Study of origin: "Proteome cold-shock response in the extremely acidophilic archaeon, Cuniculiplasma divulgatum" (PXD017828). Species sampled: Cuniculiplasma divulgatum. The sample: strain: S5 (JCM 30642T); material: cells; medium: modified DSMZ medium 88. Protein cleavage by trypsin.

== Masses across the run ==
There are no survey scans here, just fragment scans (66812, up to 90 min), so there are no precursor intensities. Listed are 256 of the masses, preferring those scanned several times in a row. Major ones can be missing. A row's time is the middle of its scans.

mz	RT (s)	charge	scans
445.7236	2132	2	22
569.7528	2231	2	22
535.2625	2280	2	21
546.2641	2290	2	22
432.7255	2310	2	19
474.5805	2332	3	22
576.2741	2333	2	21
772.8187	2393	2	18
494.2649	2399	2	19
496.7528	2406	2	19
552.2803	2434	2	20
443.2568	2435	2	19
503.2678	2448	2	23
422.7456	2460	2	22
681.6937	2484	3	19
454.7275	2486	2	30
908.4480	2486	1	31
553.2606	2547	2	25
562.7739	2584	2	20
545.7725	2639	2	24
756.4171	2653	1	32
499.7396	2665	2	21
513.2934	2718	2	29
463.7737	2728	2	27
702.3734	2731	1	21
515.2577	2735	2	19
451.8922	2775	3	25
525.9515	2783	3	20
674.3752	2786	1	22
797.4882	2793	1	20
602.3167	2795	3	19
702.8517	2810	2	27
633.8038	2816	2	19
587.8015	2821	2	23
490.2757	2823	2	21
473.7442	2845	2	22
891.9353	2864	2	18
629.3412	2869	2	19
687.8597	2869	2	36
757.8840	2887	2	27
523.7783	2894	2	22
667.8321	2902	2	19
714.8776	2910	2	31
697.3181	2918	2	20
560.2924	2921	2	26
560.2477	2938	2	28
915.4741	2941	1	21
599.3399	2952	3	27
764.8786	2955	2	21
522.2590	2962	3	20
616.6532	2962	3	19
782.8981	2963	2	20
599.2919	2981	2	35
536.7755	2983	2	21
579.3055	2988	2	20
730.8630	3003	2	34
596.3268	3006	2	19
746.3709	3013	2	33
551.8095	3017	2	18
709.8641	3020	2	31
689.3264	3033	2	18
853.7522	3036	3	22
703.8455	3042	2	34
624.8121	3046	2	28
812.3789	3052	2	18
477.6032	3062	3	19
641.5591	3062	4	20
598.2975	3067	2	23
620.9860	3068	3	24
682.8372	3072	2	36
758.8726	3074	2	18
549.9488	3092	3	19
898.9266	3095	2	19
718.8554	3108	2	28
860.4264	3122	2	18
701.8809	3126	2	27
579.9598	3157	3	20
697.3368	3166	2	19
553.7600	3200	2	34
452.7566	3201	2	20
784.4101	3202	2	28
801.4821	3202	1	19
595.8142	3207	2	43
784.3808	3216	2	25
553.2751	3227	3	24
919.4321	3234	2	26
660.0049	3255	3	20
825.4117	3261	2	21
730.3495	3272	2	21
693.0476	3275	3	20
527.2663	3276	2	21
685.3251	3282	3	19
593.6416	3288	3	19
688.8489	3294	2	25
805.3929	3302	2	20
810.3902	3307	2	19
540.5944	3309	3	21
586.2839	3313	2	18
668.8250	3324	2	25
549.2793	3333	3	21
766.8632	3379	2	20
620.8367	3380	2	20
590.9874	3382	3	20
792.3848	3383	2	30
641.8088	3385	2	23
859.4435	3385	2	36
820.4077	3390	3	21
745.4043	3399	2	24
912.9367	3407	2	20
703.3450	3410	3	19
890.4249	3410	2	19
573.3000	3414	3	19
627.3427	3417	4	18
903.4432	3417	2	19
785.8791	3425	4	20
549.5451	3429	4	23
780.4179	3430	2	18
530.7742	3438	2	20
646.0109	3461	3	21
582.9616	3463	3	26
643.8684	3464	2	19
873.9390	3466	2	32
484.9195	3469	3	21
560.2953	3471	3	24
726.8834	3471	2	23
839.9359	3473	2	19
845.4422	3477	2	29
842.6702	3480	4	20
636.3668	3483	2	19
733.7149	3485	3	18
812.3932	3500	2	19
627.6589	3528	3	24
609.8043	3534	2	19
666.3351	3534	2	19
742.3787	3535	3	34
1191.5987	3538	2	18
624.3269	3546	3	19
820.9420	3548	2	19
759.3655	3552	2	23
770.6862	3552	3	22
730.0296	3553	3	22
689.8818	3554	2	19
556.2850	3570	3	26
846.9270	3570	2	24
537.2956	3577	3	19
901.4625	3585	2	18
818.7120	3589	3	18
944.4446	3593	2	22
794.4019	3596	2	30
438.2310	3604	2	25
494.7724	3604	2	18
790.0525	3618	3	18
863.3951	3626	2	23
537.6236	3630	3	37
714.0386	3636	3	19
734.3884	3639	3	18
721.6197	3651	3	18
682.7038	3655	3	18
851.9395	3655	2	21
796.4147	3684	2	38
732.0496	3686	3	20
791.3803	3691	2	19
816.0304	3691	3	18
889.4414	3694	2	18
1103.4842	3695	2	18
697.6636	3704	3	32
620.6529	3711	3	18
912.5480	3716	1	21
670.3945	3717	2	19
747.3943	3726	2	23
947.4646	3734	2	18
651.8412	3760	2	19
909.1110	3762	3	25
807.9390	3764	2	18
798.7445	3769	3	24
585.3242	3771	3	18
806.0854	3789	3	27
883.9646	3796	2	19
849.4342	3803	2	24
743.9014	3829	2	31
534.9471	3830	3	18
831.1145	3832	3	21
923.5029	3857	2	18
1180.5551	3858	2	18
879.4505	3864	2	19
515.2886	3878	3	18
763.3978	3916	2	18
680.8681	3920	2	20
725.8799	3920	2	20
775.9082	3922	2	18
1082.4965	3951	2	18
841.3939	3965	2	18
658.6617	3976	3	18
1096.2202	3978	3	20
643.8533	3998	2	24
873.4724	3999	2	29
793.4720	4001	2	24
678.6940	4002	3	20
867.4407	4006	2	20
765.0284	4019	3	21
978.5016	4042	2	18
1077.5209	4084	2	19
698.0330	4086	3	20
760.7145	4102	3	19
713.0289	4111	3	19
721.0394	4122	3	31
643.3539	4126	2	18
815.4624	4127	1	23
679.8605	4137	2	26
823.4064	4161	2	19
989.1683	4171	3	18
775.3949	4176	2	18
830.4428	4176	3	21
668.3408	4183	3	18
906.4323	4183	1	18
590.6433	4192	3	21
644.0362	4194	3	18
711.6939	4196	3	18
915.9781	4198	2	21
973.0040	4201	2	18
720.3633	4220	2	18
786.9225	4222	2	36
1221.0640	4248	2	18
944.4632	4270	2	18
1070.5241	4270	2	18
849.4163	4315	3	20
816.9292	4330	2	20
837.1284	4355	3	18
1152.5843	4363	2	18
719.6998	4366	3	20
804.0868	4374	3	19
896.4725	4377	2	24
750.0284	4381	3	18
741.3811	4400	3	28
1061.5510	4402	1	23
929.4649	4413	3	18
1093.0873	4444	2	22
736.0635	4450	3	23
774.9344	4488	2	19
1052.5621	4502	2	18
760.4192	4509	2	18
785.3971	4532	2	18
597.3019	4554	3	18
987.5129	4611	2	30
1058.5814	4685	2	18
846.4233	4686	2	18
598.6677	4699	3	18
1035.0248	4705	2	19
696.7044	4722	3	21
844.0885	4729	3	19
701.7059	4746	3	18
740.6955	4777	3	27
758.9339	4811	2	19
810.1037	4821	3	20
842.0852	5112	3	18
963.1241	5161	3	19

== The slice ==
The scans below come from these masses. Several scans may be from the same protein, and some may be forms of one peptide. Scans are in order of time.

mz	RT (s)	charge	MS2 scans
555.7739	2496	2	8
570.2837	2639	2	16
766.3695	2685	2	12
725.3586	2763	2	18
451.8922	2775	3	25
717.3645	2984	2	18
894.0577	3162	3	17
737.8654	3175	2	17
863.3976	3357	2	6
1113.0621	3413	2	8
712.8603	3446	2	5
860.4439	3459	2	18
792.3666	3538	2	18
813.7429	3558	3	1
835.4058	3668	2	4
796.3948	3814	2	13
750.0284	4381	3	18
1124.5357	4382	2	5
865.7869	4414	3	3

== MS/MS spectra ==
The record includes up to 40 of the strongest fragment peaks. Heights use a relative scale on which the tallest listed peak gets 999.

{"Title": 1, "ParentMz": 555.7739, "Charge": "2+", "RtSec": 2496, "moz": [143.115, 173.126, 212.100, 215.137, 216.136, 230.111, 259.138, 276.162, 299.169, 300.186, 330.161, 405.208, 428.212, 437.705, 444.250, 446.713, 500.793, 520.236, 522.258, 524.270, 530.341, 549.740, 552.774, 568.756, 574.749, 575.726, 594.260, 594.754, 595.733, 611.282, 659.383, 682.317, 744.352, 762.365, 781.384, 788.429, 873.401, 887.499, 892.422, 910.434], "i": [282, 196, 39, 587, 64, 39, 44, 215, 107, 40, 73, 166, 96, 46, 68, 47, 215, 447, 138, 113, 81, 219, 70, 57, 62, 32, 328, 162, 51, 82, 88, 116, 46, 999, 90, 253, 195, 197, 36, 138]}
Matches:
#1 SIEVAYSGER - 80%
From: Isocitrate dehydrogenase (NADP(+)) (CSP5_0248, A0A1N5SJJ6), if the peptide is right
Matched peaks:
594.260	y5-NH3
173.126	a2
910.434	y8
682.317	y6
781.384	y7
611.282	y5
330.161	b3
446.713	y8-H2O^2
892.422	y8-H2O

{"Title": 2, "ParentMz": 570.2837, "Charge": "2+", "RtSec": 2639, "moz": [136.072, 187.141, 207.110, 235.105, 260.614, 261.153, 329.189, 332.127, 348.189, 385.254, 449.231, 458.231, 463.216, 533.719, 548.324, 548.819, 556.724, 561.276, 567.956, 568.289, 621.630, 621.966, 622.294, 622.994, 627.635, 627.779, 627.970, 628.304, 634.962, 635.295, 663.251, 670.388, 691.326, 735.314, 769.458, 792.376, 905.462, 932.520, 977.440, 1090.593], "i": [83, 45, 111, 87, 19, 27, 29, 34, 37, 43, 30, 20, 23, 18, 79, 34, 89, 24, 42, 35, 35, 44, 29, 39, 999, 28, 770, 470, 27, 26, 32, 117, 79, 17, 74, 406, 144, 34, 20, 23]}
Matches:
#1 AYITIDSDNK - 99%
From: Isocitrate dehydrogenase (NADP(+)) (CSP5_0248, A0A1N5SJJ6)
Matched peaks:
792.376	y7
905.462	y8
207.110	a2
235.105	b2
691.326	y6
348.189	b3
449.231	b4
261.153	y2
561.276	precursor-H2O^2
463.216	y4

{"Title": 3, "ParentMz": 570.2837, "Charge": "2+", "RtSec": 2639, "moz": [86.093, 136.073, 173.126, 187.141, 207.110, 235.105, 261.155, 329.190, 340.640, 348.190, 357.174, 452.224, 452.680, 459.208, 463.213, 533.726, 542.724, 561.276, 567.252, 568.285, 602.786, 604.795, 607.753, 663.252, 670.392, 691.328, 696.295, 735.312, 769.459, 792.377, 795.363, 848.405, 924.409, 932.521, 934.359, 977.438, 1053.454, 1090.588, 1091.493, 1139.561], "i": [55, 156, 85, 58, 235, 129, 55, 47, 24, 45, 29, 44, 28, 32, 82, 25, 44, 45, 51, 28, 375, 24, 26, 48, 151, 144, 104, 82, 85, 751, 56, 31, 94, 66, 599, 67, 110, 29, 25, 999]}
The same precursor as scan 2 and at about the same time. Recurring here: scan 2's b2, b3, y2, y4, y6 and y7.
Matches:
#1 AYITIDSDNK - 99%
From: Isocitrate dehydrogenase (NADP(+)) (CSP5_0248, A0A1N5SJJ6)
Matched peaks:
1139.561	precursor
792.377	y7
207.110	a2
136.073	Y immonium
691.328	y6
235.105	b2
463.213	y4
261.155	y2
348.190	b3
561.276	precursor-H2O^2

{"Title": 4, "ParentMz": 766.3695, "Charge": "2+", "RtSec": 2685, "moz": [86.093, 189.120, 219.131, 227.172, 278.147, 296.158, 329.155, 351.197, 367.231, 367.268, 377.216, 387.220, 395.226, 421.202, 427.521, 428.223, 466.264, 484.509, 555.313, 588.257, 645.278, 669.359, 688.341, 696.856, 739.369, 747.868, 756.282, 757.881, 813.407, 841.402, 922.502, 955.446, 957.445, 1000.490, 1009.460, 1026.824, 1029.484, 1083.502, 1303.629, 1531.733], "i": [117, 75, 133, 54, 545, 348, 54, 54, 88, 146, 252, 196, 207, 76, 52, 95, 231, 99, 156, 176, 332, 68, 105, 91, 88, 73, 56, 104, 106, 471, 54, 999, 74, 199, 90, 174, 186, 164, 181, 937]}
Matches: none found

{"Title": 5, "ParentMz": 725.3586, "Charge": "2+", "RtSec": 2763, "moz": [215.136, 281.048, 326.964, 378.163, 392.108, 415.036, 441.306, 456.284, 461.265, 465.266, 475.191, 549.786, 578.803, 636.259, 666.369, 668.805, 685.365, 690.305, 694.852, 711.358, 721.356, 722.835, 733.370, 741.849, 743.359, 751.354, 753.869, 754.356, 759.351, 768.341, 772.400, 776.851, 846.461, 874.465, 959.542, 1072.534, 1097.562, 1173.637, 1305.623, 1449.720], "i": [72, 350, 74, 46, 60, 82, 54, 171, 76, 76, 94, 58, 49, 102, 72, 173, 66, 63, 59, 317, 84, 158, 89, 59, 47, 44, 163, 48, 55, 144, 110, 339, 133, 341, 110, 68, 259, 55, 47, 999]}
Matches:
#1 M[+15.9949]EDVIISPTATEK - 90%
From: Large ribosomal subunit protein uL23 (rpl23, A0A1N5VYI1)
Matched peaks:
1449.720	precursor
846.461	y8
959.542	y9
733.370	y7
392.108	b3
1173.637	y11
578.803	y11-NH3^2

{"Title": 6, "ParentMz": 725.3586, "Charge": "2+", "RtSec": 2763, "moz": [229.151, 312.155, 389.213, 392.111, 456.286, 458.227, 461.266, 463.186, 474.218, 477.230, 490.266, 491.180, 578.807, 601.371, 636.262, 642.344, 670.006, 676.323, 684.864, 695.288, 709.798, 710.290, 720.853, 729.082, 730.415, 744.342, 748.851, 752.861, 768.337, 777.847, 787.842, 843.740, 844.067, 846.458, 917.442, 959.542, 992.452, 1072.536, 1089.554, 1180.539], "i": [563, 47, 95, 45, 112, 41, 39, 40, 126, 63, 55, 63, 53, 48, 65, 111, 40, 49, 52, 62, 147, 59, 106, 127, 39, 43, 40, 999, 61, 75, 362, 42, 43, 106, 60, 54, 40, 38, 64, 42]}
Same precursor as scan 5 and at about the same time. Recurring here: that scan's b3, y8 and y9.
Matches:
#1 M[+15.9949]EDVIISPTATEK - 90%
From: Large ribosomal subunit protein uL23 (rpl23, A0A1N5VYI1)
Matched peaks:
846.458	y8
491.180	b4
959.542	y9
578.807	y11-NH3^2
392.111	b3
463.186	a4

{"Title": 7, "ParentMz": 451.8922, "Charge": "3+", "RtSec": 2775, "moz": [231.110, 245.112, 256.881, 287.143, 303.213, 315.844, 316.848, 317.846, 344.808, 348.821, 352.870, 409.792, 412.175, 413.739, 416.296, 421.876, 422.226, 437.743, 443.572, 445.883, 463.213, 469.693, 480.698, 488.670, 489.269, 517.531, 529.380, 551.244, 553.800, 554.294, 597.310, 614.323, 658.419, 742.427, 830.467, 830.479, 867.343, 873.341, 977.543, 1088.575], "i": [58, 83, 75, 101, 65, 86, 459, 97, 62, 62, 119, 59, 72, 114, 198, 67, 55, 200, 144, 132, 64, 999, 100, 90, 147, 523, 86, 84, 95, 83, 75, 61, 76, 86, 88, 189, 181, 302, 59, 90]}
Matches:
#1 C[+57.0215]SEFGDEIIKR - 90%
From: Isocitrate dehydrogenase (NADP(+)) (CSP5_0248, A0A1N5SJJ6)
Matched peaks:
416.296	y3
489.269	y8^2
445.883	precursor-H2O^3
553.800	y9^2
1088.575	y9-H2O
830.467	y7
529.380	y4
658.419	y5
597.310	y10^2
303.213	y2
977.543	y8

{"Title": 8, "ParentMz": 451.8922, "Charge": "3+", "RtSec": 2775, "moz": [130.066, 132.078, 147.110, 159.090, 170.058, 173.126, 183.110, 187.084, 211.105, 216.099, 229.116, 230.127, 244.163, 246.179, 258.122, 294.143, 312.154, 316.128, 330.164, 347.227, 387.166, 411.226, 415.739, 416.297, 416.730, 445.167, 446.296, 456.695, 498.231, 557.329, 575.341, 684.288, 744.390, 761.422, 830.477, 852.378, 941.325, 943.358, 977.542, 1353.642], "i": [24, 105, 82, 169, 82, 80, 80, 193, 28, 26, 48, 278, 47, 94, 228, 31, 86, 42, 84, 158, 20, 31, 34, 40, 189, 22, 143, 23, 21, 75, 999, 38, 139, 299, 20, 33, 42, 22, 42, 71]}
Same precursor as scan 7 and at about the same time. Shared peaks include that scan's y3, y7 and y8.
Matches:
#1 C[+57.0215]SEFGDEIIKR - 90%
From: Isocitrate dehydrogenase (NADP(+)) (CSP5_0248, A0A1N5SJJ6)
Matched peaks:
1353.642	precursor
977.542	y8
416.297	y3
415.739	y7^2
830.477	y7

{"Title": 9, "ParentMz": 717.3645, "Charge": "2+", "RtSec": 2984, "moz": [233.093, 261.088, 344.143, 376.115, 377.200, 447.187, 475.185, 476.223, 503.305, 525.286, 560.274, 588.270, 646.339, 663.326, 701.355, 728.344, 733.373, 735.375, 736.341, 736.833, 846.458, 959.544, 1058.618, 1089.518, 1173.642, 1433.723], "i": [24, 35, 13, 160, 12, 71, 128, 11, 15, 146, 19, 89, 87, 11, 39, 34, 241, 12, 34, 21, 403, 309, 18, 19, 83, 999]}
Relative to scan 5, this peptide measures about 15.99 Da lighter. The peaks in common include that scan's y7, y8, y9 and y11. Shifted by that mass: that scan's b3 to 376.115.
Matches:
#1 MEDVIISPTATEK - 99%
From: Large ribosomal subunit protein uL23 (rpl23, A0A1N5VYI1)
Matched peaks:
1433.723	precursor
846.458	y8
959.544	y9
733.373	y7
376.115	b3
475.185	b4
588.270	b5
646.339	y6
1173.642	y11
701.355	b6
261.088	b2
233.093	a2
560.274	a5
1058.618	y10
344.143	EDV internal
377.200	y3

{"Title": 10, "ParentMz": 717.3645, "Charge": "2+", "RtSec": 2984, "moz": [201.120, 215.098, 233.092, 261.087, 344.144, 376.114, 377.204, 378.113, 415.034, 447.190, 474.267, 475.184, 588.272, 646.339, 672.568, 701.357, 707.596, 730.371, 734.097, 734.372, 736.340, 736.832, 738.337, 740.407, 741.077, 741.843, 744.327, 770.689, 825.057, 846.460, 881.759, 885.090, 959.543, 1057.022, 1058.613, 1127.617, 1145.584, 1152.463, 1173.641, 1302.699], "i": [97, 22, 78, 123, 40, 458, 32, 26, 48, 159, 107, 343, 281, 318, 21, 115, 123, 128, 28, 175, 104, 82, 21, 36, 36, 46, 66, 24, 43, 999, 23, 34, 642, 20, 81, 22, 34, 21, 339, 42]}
Same precursor as scan 9 and at about the same time. The peaks in common include that scan's b5, b6, y3, y6, y8, y9, y10 and y11.
Matches:
#1 MEDVIISPTATEK - 99%
From: Large ribosomal subunit protein uL23 (rpl23, A0A1N5VYI1)
Matched peaks:
846.460	y8
959.543	y9
376.114	b3
475.184	b4
1173.641	y11
646.339	y6
588.272	b5
447.190	a4
701.357	b6
1058.613	y10
344.144	EDV internal
377.204	y3

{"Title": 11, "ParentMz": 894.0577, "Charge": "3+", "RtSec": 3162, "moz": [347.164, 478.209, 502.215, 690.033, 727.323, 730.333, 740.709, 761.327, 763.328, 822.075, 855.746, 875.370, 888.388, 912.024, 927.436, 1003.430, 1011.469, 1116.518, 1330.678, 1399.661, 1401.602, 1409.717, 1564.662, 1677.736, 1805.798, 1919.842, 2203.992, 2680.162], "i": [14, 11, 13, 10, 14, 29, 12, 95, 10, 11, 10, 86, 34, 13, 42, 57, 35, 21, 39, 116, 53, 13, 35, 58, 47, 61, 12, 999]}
Matches:
#1 HEFGQQTVTEDEYLQNPDAMGDR - 90%
From: Isocitrate dehydrogenase (NADP(+)) (CSP5_0248, A0A1N5SJJ6)
Matched peaks:
2680.162	precursor
761.327	y7
875.370	y8
1919.842	b16
1677.736	b14
1003.430	y9
1401.602	b12
1805.798	b15
927.436	b8
1011.469	b9-NH3
1564.662	b13
888.388	precursor-NH3^3
1116.518	y10
347.164	y3
727.323	b6
502.215	y9^2
478.209	y4

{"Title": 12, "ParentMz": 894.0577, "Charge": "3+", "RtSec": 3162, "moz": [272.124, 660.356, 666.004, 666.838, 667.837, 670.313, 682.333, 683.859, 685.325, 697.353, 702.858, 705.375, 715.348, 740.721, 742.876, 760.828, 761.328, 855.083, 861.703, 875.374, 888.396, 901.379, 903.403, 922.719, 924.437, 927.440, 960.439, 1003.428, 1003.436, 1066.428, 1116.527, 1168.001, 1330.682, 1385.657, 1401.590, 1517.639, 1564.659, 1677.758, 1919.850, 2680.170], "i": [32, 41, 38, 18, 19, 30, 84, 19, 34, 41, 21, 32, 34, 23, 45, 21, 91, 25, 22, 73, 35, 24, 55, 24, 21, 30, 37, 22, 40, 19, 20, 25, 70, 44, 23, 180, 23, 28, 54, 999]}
The same precursor as scan 11 and at about the same time. The peaks in common include scan 11's b12, b13, b14, b16, y7, y8, y9 and y10.
Matches:
#1 HEFGQQTVTEDEYLQNPDAMGDR - 90%
From: Isocitrate dehydrogenase (NADP(+)) (CSP5_0248, A0A1N5SJJ6)
Matched peaks:
2680.170	precursor
761.328	y7
875.374	y8
903.403	b15^2
1919.850	b16
960.439	b16^2
888.396	precursor-NH3^3
927.440	b8
1677.758	b14
1401.590	b12
1564.659	b13
1003.428	y9
1116.527	y10

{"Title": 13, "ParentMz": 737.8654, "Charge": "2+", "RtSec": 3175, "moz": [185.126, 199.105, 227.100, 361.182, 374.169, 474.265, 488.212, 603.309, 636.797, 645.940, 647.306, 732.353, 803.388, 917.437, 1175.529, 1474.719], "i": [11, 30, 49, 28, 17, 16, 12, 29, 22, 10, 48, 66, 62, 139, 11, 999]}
Matches:
#1 LAPEFNAEEIGER - 99%
From: Large ribosomal subunit protein uL23 (rpl23, A0A1N5VYI1)
Matched peaks:
1474.719	precursor
917.437	y8
732.353	y6
803.388	y7
603.309	y5
361.182	y3
636.797	y11-H2O^2
374.169	PEF internal
474.265	y4
488.212	PEFN internal
185.126	b2
1175.529	y10-H2O

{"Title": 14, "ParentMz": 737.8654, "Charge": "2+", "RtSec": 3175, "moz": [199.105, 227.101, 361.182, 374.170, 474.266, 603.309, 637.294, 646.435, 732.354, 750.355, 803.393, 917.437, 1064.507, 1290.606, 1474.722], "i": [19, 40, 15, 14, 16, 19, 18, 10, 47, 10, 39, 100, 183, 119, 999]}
The same precursor as scan 13 and at about the same time. The peaks in common include that scan's y3, y4, y5, y6, y7 and y8.
Matches:
#1 LAPEFNAEEIGER - 99%
From: Large ribosomal subunit protein uL23 (rpl23, A0A1N5VYI1)
Matched peaks:
1474.722	precursor
1064.507	y9
1290.606	y11
917.437	y8
732.354	y6
803.393	y7
603.309	y5
637.294	y11-NH3^2
474.266	y4
361.182	y3
374.170	PEF internal

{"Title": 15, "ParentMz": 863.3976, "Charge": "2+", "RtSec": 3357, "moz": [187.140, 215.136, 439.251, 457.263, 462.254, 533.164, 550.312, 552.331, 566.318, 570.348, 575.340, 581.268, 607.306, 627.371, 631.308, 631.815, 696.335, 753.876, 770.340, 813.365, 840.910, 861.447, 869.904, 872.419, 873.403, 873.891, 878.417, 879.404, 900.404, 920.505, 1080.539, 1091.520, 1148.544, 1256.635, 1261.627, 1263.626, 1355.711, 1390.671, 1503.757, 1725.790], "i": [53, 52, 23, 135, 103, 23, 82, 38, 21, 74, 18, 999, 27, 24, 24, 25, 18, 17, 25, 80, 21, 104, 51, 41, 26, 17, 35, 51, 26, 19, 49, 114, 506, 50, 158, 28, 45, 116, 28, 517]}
Matches:
#1 NC[+57.0215]EEIC[+57.0215]PTDAIYLK - 60%
From: NADH dehydrogenase subunit I (CSP5_1732, A0A1N5WA38), if the peptide is right
Matched peaks:
1725.790	precursor
1080.539	y9
533.164	b4
920.505	y8

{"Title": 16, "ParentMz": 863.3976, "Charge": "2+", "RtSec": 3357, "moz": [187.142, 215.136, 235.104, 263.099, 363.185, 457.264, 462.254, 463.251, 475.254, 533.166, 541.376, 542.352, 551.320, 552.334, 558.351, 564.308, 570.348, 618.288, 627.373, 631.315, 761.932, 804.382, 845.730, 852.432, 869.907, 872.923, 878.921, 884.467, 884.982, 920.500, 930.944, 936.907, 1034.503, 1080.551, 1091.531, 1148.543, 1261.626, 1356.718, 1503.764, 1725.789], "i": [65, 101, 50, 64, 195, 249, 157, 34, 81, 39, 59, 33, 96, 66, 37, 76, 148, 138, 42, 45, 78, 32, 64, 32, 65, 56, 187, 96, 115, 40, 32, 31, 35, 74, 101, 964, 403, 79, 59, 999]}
Matches:
#1 NC[+57.0215]EEIC[+57.0215]PTDAIYLK - 60%
From: NADH dehydrogenase subunit I (CSP5_1732, A0A1N5WA38), if the peptide is right
Matched peaks:
1725.789	precursor
1080.551	y9
920.500	y8
533.166	b4

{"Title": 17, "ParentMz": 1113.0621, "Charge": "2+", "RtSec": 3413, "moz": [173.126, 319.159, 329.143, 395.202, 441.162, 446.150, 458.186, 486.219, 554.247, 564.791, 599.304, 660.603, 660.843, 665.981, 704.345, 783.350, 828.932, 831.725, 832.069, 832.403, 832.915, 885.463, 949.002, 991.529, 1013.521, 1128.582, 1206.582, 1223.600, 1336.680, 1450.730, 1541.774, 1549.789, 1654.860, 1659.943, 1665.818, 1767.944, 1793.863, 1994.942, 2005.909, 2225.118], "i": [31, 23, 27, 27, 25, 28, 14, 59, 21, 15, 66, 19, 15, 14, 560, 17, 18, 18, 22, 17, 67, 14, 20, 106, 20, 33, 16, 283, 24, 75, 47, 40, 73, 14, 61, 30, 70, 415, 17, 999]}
Matches: no confident match

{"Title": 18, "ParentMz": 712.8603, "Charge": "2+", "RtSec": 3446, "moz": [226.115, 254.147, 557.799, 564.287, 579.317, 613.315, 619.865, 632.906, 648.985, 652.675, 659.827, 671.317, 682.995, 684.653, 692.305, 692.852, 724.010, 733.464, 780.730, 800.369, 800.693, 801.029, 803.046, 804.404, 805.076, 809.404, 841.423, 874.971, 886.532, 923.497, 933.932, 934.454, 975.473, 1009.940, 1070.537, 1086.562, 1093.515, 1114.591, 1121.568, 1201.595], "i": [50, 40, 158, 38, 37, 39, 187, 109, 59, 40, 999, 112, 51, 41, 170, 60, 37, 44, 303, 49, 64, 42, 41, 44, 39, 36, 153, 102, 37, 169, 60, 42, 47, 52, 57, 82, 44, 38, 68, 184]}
Matches:
#1 YFPGVPSPVVHPE - 30%
From: Isocitrate dehydrogenase (NADP(+)) (CSP5_0248, A0A1N5SJJ6), if the peptide is right
Matched peaks:
557.799	y11^2
1114.591	y11
564.287	b5

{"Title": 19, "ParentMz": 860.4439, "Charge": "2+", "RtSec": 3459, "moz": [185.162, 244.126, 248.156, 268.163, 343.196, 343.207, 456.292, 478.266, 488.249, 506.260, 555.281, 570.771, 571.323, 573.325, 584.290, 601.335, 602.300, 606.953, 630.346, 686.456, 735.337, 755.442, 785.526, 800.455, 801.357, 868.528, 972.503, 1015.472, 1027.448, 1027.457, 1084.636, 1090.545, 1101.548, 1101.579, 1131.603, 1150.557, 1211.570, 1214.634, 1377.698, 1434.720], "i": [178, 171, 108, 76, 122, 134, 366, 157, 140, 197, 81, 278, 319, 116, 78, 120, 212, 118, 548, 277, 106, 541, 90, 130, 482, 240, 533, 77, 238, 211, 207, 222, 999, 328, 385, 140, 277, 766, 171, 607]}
Matches:
#1 ATIGYIEGDGIGPDITK - 99%
From: Isocitrate dehydrogenase (NADP(+)) (CSP5_0248, A0A1N5SJJ6)
Matched peaks:
1101.548	y11
1214.634	y12
1434.720	y14
630.346	y6
972.503	y10
1090.545	b11
506.260	b5
1377.698	y13
478.266	a5
488.249	b5-H2O
800.455	y8
343.196	b4
601.335	b6-H2O
573.325	y5
248.156	y2
268.163	b3-H2O

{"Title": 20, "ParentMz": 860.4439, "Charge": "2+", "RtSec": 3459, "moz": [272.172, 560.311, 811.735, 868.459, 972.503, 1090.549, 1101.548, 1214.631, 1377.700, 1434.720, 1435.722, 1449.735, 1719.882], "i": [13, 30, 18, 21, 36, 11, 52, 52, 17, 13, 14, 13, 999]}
Same precursor as scan 19 and at about the same time. The peaks in common include scan 19's b11, y10, y11, y12, y13 and y14.
Matches:
#1 ATIGYIEGDGIGPDITK - 90%
From: Isocitrate dehydrogenase (NADP(+)) (CSP5_0248, A0A1N5SJJ6)
Matched peaks:
1719.882	precursor
1214.631	y12
1101.548	y11
972.503	y10
1377.700	y13
1435.722	y14 13C
1434.720	y14
1090.549	b11

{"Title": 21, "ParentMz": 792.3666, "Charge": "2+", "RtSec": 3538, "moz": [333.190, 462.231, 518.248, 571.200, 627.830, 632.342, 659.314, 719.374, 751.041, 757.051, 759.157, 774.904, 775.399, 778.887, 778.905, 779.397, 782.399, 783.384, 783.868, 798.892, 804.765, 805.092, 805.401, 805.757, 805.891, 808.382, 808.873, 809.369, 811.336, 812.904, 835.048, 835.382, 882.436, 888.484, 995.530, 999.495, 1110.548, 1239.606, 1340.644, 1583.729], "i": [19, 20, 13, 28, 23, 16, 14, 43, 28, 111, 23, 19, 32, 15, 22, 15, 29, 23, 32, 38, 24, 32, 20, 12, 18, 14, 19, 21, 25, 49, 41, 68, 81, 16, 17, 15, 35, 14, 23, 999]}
Matches:
#1 ENTEDLYSGIEWK - 90%
From: Isocitrate dehydrogenase (NADP(+)) (CSP5_0248, A0A1N5SJJ6)
Matched peaks:
1583.729	precursor
882.436	y7
719.374	y6
1110.548	y9
571.200	b5-H2O
1340.644	y11
462.231	y3
333.190	y2
995.530	y8
632.342	y5
1239.606	y10

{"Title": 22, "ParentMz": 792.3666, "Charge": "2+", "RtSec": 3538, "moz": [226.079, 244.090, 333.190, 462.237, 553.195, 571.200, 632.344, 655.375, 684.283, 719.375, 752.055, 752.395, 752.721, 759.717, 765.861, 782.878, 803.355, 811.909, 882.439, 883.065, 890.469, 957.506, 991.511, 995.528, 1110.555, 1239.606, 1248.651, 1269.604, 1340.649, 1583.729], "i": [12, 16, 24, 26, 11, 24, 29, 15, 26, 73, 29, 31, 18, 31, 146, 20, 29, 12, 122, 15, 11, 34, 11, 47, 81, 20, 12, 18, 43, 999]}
The same precursor as scan 21 and at about the same time. The peaks in common include that scan's y3, y5, y6, y7, y8, y9, y10 and y11.
Matches:
#1 ENTEDLYSGIEWK - 99%
From: Isocitrate dehydrogenase (NADP(+)) (CSP5_0248, A0A1N5SJJ6)
Matched peaks:
1583.729	precursor
882.439	y7
1110.555	y9
719.375	y6
995.528	y8
1340.649	y11
632.344	y5
684.283	b6-H2O
462.237	y3
333.190	y2
571.200	b5-H2O
1239.606	y10
244.090	b2
226.079	b2-H2O

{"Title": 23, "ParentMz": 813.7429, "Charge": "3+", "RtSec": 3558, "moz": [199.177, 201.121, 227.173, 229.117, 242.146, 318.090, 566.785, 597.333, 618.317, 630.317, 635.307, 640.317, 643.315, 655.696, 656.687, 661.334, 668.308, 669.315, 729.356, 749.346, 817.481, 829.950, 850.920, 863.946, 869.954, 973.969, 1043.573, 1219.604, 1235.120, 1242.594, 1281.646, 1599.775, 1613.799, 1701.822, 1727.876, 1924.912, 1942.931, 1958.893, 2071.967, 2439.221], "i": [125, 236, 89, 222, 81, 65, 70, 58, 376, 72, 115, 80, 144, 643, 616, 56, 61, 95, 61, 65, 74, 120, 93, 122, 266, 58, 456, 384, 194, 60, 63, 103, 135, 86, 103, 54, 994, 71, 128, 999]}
Matches: unidentified

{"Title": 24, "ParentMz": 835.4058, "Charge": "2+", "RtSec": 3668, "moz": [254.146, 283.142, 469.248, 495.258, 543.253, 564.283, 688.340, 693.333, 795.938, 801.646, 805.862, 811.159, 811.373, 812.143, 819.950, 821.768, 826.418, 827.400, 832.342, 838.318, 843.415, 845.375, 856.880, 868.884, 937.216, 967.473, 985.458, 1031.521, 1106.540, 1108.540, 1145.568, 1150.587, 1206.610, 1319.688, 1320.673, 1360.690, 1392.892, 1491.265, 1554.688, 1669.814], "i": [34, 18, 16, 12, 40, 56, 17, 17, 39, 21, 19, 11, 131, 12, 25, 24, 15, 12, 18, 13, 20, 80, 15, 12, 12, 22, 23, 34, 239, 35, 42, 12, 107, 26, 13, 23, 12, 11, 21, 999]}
Matches:
#1 YFPGVPSPVVHPENM - 40%
From: Isocitrate dehydrogenase (NADP(+)) (CSP5_0248, A0A1N5SJJ6), if the peptide is right
Matched peaks:
1669.814	precursor
1106.540	y10
564.283	b5
283.142	a2
827.400	b8-H2O

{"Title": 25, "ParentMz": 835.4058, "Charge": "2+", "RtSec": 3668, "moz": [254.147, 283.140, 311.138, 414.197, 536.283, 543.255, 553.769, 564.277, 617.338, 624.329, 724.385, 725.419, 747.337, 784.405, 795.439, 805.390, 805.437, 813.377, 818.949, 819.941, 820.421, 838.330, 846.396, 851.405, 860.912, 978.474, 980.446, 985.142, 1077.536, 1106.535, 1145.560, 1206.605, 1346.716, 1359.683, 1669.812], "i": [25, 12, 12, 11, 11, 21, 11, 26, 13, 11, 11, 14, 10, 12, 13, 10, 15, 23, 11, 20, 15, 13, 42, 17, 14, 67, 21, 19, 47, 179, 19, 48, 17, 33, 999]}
Matches:
#1 YFPGVPSPVVHPENM - 35%
From: Isocitrate dehydrogenase (NADP(+)) (CSP5_0248, A0A1N5SJJ6), if the peptide is right
Matched peaks:
1669.812	precursor
1106.535	y10
1359.683	y13
564.277	b5
283.140	a2
311.138	b2
536.283	a5
553.769	y10^2

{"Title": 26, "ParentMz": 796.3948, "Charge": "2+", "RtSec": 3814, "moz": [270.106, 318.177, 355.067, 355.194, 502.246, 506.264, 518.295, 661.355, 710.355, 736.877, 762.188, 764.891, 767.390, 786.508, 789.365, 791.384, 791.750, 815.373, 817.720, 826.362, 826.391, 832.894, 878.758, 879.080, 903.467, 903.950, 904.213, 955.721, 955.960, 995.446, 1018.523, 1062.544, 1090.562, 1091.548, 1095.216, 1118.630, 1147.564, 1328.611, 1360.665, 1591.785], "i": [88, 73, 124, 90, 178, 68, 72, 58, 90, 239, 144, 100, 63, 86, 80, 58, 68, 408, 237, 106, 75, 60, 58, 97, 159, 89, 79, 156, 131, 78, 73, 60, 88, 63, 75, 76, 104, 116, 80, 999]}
Relative to scan 19, the neutral mass is about 128.10 Da lighter. Recurring here: scan 19's b5 and b11. Moved by the same mass: scan 19's y6 to 502.246 (y5 here).
Matches:
#1 ATIGYIEGDGIGPDIT - 60%
From: Isocitrate dehydrogenase (NADP(+)) (CSP5_0248, A0A1N5SJJ6), if the peptide is right
Matched peaks:
1591.785	precursor
502.246	y5
1147.564	b12
1090.562	b11
826.391	y9-H2O
506.264	b5
1062.544	a11

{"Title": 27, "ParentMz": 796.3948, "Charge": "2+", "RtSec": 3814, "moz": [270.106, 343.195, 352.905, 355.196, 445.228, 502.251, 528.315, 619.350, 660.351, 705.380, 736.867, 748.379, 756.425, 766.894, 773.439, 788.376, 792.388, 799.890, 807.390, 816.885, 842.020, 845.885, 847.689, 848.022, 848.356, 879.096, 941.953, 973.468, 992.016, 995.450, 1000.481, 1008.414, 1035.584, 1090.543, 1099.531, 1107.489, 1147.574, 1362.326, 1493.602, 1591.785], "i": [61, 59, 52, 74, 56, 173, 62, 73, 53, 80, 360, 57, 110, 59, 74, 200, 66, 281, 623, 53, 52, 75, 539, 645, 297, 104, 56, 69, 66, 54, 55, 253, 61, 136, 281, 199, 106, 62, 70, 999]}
Compared with scan 19, the neutral mass is about 128.10 Da lighter. The peaks in common include that scan's b4 and b11. Moved by the same mass: that scan's y5 to 445.228 (y4 here), y6 to 502.251 (y5 here).
Matches:
#1 ATIGYIEGDGIGPDIT - 90%
From: Isocitrate dehydrogenase (NADP(+)) (CSP5_0248, A0A1N5SJJ6)
Matched peaks:
1591.785	precursor
502.251	y5
1090.543	b11
1147.574	b12
619.350	b6
343.195	b4
748.379	b7
445.228	y4

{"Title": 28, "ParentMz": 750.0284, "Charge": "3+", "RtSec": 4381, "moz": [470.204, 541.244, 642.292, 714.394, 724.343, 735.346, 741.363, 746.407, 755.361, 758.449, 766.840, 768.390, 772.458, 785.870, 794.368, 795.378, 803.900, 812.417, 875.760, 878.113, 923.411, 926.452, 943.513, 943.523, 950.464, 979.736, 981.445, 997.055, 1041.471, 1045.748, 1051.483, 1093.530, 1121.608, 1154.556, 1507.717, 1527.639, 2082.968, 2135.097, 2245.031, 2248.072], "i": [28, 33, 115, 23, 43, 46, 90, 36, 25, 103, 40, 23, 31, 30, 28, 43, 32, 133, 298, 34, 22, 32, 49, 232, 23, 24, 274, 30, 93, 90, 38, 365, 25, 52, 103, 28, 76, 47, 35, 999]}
Matches:
#1 HIGWTEAADILDNAVTAC[+57.0215]YK - 99%
From: Isocitrate dehydrogenase (NADP(+)) (CSP5_0248, A0A1N5SJJ6)
Matched peaks:
2248.072	precursor
981.445	b9
642.292	y5
1507.717	b14
1041.471	y9
741.363	y6
1154.556	y10
724.343	b6
795.378	b7
1051.483	b19^2
541.244	y4
926.452	y8
803.900	b15^2
470.204	y3

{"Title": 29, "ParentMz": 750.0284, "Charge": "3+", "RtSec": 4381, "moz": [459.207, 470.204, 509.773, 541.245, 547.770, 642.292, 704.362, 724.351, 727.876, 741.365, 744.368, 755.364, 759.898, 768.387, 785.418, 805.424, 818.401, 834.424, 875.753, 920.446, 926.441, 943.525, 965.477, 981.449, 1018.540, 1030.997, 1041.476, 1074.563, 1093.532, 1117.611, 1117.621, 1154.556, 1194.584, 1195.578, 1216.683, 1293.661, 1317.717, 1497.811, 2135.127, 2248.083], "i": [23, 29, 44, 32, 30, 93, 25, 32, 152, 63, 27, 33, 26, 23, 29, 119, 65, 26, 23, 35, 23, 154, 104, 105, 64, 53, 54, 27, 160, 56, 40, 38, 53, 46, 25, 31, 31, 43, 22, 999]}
The same precursor as scan 28 and at about the same time. The peaks in common include that scan's b9, y3, y4, y5, y6, y8, y9 and y10.
Matches:
#1 HIGWTEAADILDNAVTAC[+57.0215]YK - 90%
From: Isocitrate dehydrogenase (NADP(+)) (CSP5_0248, A0A1N5SJJ6)
Matched peaks:
2248.083	precursor
981.449	b9
642.292	y5
818.401	y15-H2O^2
741.365	y6
1041.476	y9
1154.556	y10
724.351	b6
541.245	y4
547.770	b10^2
470.204	y3
926.441	y8

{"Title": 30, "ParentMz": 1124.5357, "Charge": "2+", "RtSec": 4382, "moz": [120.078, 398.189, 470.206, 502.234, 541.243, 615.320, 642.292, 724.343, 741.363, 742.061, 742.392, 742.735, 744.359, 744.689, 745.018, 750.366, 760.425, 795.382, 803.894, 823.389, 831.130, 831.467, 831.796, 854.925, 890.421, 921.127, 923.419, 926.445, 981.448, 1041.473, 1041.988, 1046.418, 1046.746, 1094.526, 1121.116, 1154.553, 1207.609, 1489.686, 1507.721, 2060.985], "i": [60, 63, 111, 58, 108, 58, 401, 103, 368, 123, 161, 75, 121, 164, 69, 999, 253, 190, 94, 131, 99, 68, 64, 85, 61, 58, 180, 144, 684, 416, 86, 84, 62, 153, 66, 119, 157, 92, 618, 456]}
The same neutral mass as scan 28, in a different charge state and at about the same time. Recurring here: that scan's b15^2, y3, y4, y5, y6, y8, y9 and y10.
Matches:
#1 HIGWTEAADILDNAVTAC[+57.0215]YK - 99%
From: Isocitrate dehydrogenase (NADP(+)) (CSP5_0248, A0A1N5SJJ6)
Matched peaks:
981.448	b9
1507.721	b14
1041.473	y9
642.292	y5
741.363	y6
795.382	b7
1207.609	b11
1094.526	b10
926.445	y8
1154.553	y10
470.206	y3
541.243	y4
724.343	b6
803.894	b15^2
1489.686	b14-H2O

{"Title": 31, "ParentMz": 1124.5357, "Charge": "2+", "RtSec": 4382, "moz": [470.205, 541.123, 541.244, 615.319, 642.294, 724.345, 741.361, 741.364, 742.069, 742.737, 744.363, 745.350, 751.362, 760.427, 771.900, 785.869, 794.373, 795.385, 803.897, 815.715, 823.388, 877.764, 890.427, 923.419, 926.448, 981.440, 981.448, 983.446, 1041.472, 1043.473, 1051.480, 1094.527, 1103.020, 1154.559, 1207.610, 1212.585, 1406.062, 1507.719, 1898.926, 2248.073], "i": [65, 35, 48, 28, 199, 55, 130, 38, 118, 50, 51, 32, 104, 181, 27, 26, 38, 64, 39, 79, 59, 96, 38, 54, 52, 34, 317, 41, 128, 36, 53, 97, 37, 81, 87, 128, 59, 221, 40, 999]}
The same precursor as scan 30 and at about the same time. Recurring here: that scan's b15^2, y3, y4, y5, y6, y8, y9 and y10.
Matches:
#1 HIGWTEAADILDNAVTAC[+57.0215]YK - 99%
From: Isocitrate dehydrogenase (NADP(+)) (CSP5_0248, A0A1N5SJJ6)
Matched peaks:
2248.073	precursor
1507.719	b14
642.294	y5
741.361	y6
1041.472	y9
1094.527	b10
1207.610	b11
1154.559	y10
470.205	y3
795.385	b7
724.345	b6
1051.480	b19^2
926.448	y8
541.244	y4
803.897	b15^2
794.373	y7-H2O
981.440	b9
745.350	b14-H2O^2

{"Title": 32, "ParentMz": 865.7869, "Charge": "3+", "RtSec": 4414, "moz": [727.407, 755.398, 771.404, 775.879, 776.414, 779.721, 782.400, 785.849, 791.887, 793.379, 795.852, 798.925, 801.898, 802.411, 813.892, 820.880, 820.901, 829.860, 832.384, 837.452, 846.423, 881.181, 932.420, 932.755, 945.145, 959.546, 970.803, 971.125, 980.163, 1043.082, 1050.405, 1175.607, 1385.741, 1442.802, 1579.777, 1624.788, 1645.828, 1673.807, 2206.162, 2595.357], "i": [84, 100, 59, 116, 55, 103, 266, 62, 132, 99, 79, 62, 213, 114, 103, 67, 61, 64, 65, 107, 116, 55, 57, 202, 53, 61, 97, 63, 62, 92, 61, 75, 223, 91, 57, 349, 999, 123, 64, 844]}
Matches:
#1 EFLSQEFGISLTDDTGIGIKPISK - 60%
From: Isocitrate dehydrogenase (NADP(+)) (CSP5_0248, A0A1N5SJJ6), if the peptide is right
Matched peaks:
2595.357	precursor
2206.162	y21

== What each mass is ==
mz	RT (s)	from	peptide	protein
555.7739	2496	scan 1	SIEVAYSGER (uncertain)	Isocitrate dehydrogenase (NADP(+)) (A0A1N5SJJ6), if the peptide is right
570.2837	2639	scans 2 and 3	AYITIDSDNK	Isocitrate dehydrogenase (NADP(+)) (A0A1N5SJJ6)
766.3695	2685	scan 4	unknown	-
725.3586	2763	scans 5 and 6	M[+15.9949]EDVIISPTATEK	rpl23
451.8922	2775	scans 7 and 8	C[+57.0215]SEFGDEIIKR	Isocitrate dehydrogenase (NADP(+)) (A0A1N5SJJ6)
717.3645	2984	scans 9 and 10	MEDVIISPTATEK	rpl23
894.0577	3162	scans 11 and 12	HEFGQQTVTEDEYLQNPDAMGDR	Isocitrate dehydrogenase (NADP(+)) (A0A1N5SJJ6)
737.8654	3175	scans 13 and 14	LAPEFNAEEIGER	rpl23
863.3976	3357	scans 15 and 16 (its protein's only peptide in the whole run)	NC[+57.0215]EEIC[+57.0215]PTDAIYLK (uncertain)	NADH dehydrogenase subunit I (A0A1N5WA38), if the peptide is right (rests on one peptide)
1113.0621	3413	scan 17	unknown	-
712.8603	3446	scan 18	YFPGVPSPVVHPE (only a guess)	Isocitrate dehydrogenase (NADP(+)) (A0A1N5SJJ6), if the peptide is right
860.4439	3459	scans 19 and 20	ATIGYIEGDGIGPDITK	Isocitrate dehydrogenase (NADP(+)) (A0A1N5SJJ6)
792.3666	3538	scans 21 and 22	ENTEDLYSGIEWK	Isocitrate dehydrogenase (NADP(+)) (A0A1N5SJJ6)
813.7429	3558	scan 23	unknown	-
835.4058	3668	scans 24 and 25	YFPGVPSPVVHPENM (only a guess)	Isocitrate dehydrogenase (NADP(+)) (A0A1N5SJJ6), if the peptide is right
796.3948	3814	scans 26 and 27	ATIGYIEGDGIGPDIT	Isocitrate dehydrogenase (NADP(+)) (A0A1N5SJJ6)
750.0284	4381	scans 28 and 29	HIGWTEAADILDNAVTAC[+57.0215]YK	Isocitrate dehydrogenase (NADP(+)) (A0A1N5SJJ6)
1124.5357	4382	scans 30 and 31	HIGWTEAADILDNAVTAC[+57.0215]YK	Isocitrate dehydrogenase (NADP(+)) (A0A1N5SJJ6)
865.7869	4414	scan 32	EFLSQEFGISLTDDTGIGIKPISK (uncertain)	Isocitrate dehydrogenase (NADP(+)) (A0A1N5SJJ6), if the peptide is right

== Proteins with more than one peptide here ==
- Scans 2, 3, 7, 8, 11, 12, 19, 20, 21, 22, 27, 28, 29, 30 and 31: 7 peptides of Isocitrate dehydrogenase (NADP(+)) (CSP5_0248, A0A1N5SJJ6). These scans cover residues 2-11, 18-34, 143-155, 237-259, 351-370 and 389-399 of its 403 residues. Scans 1, 18, 24, 25, 26 and 32 may belong here too.
- Scans 5, 6, 9, 10, 13 and 14: 2 peptides of Large ribosomal subunit protein uL23 (rpl23, A0A1N5VYI1). These scans cover residues 3-15 and 69-81 of its 85 residues.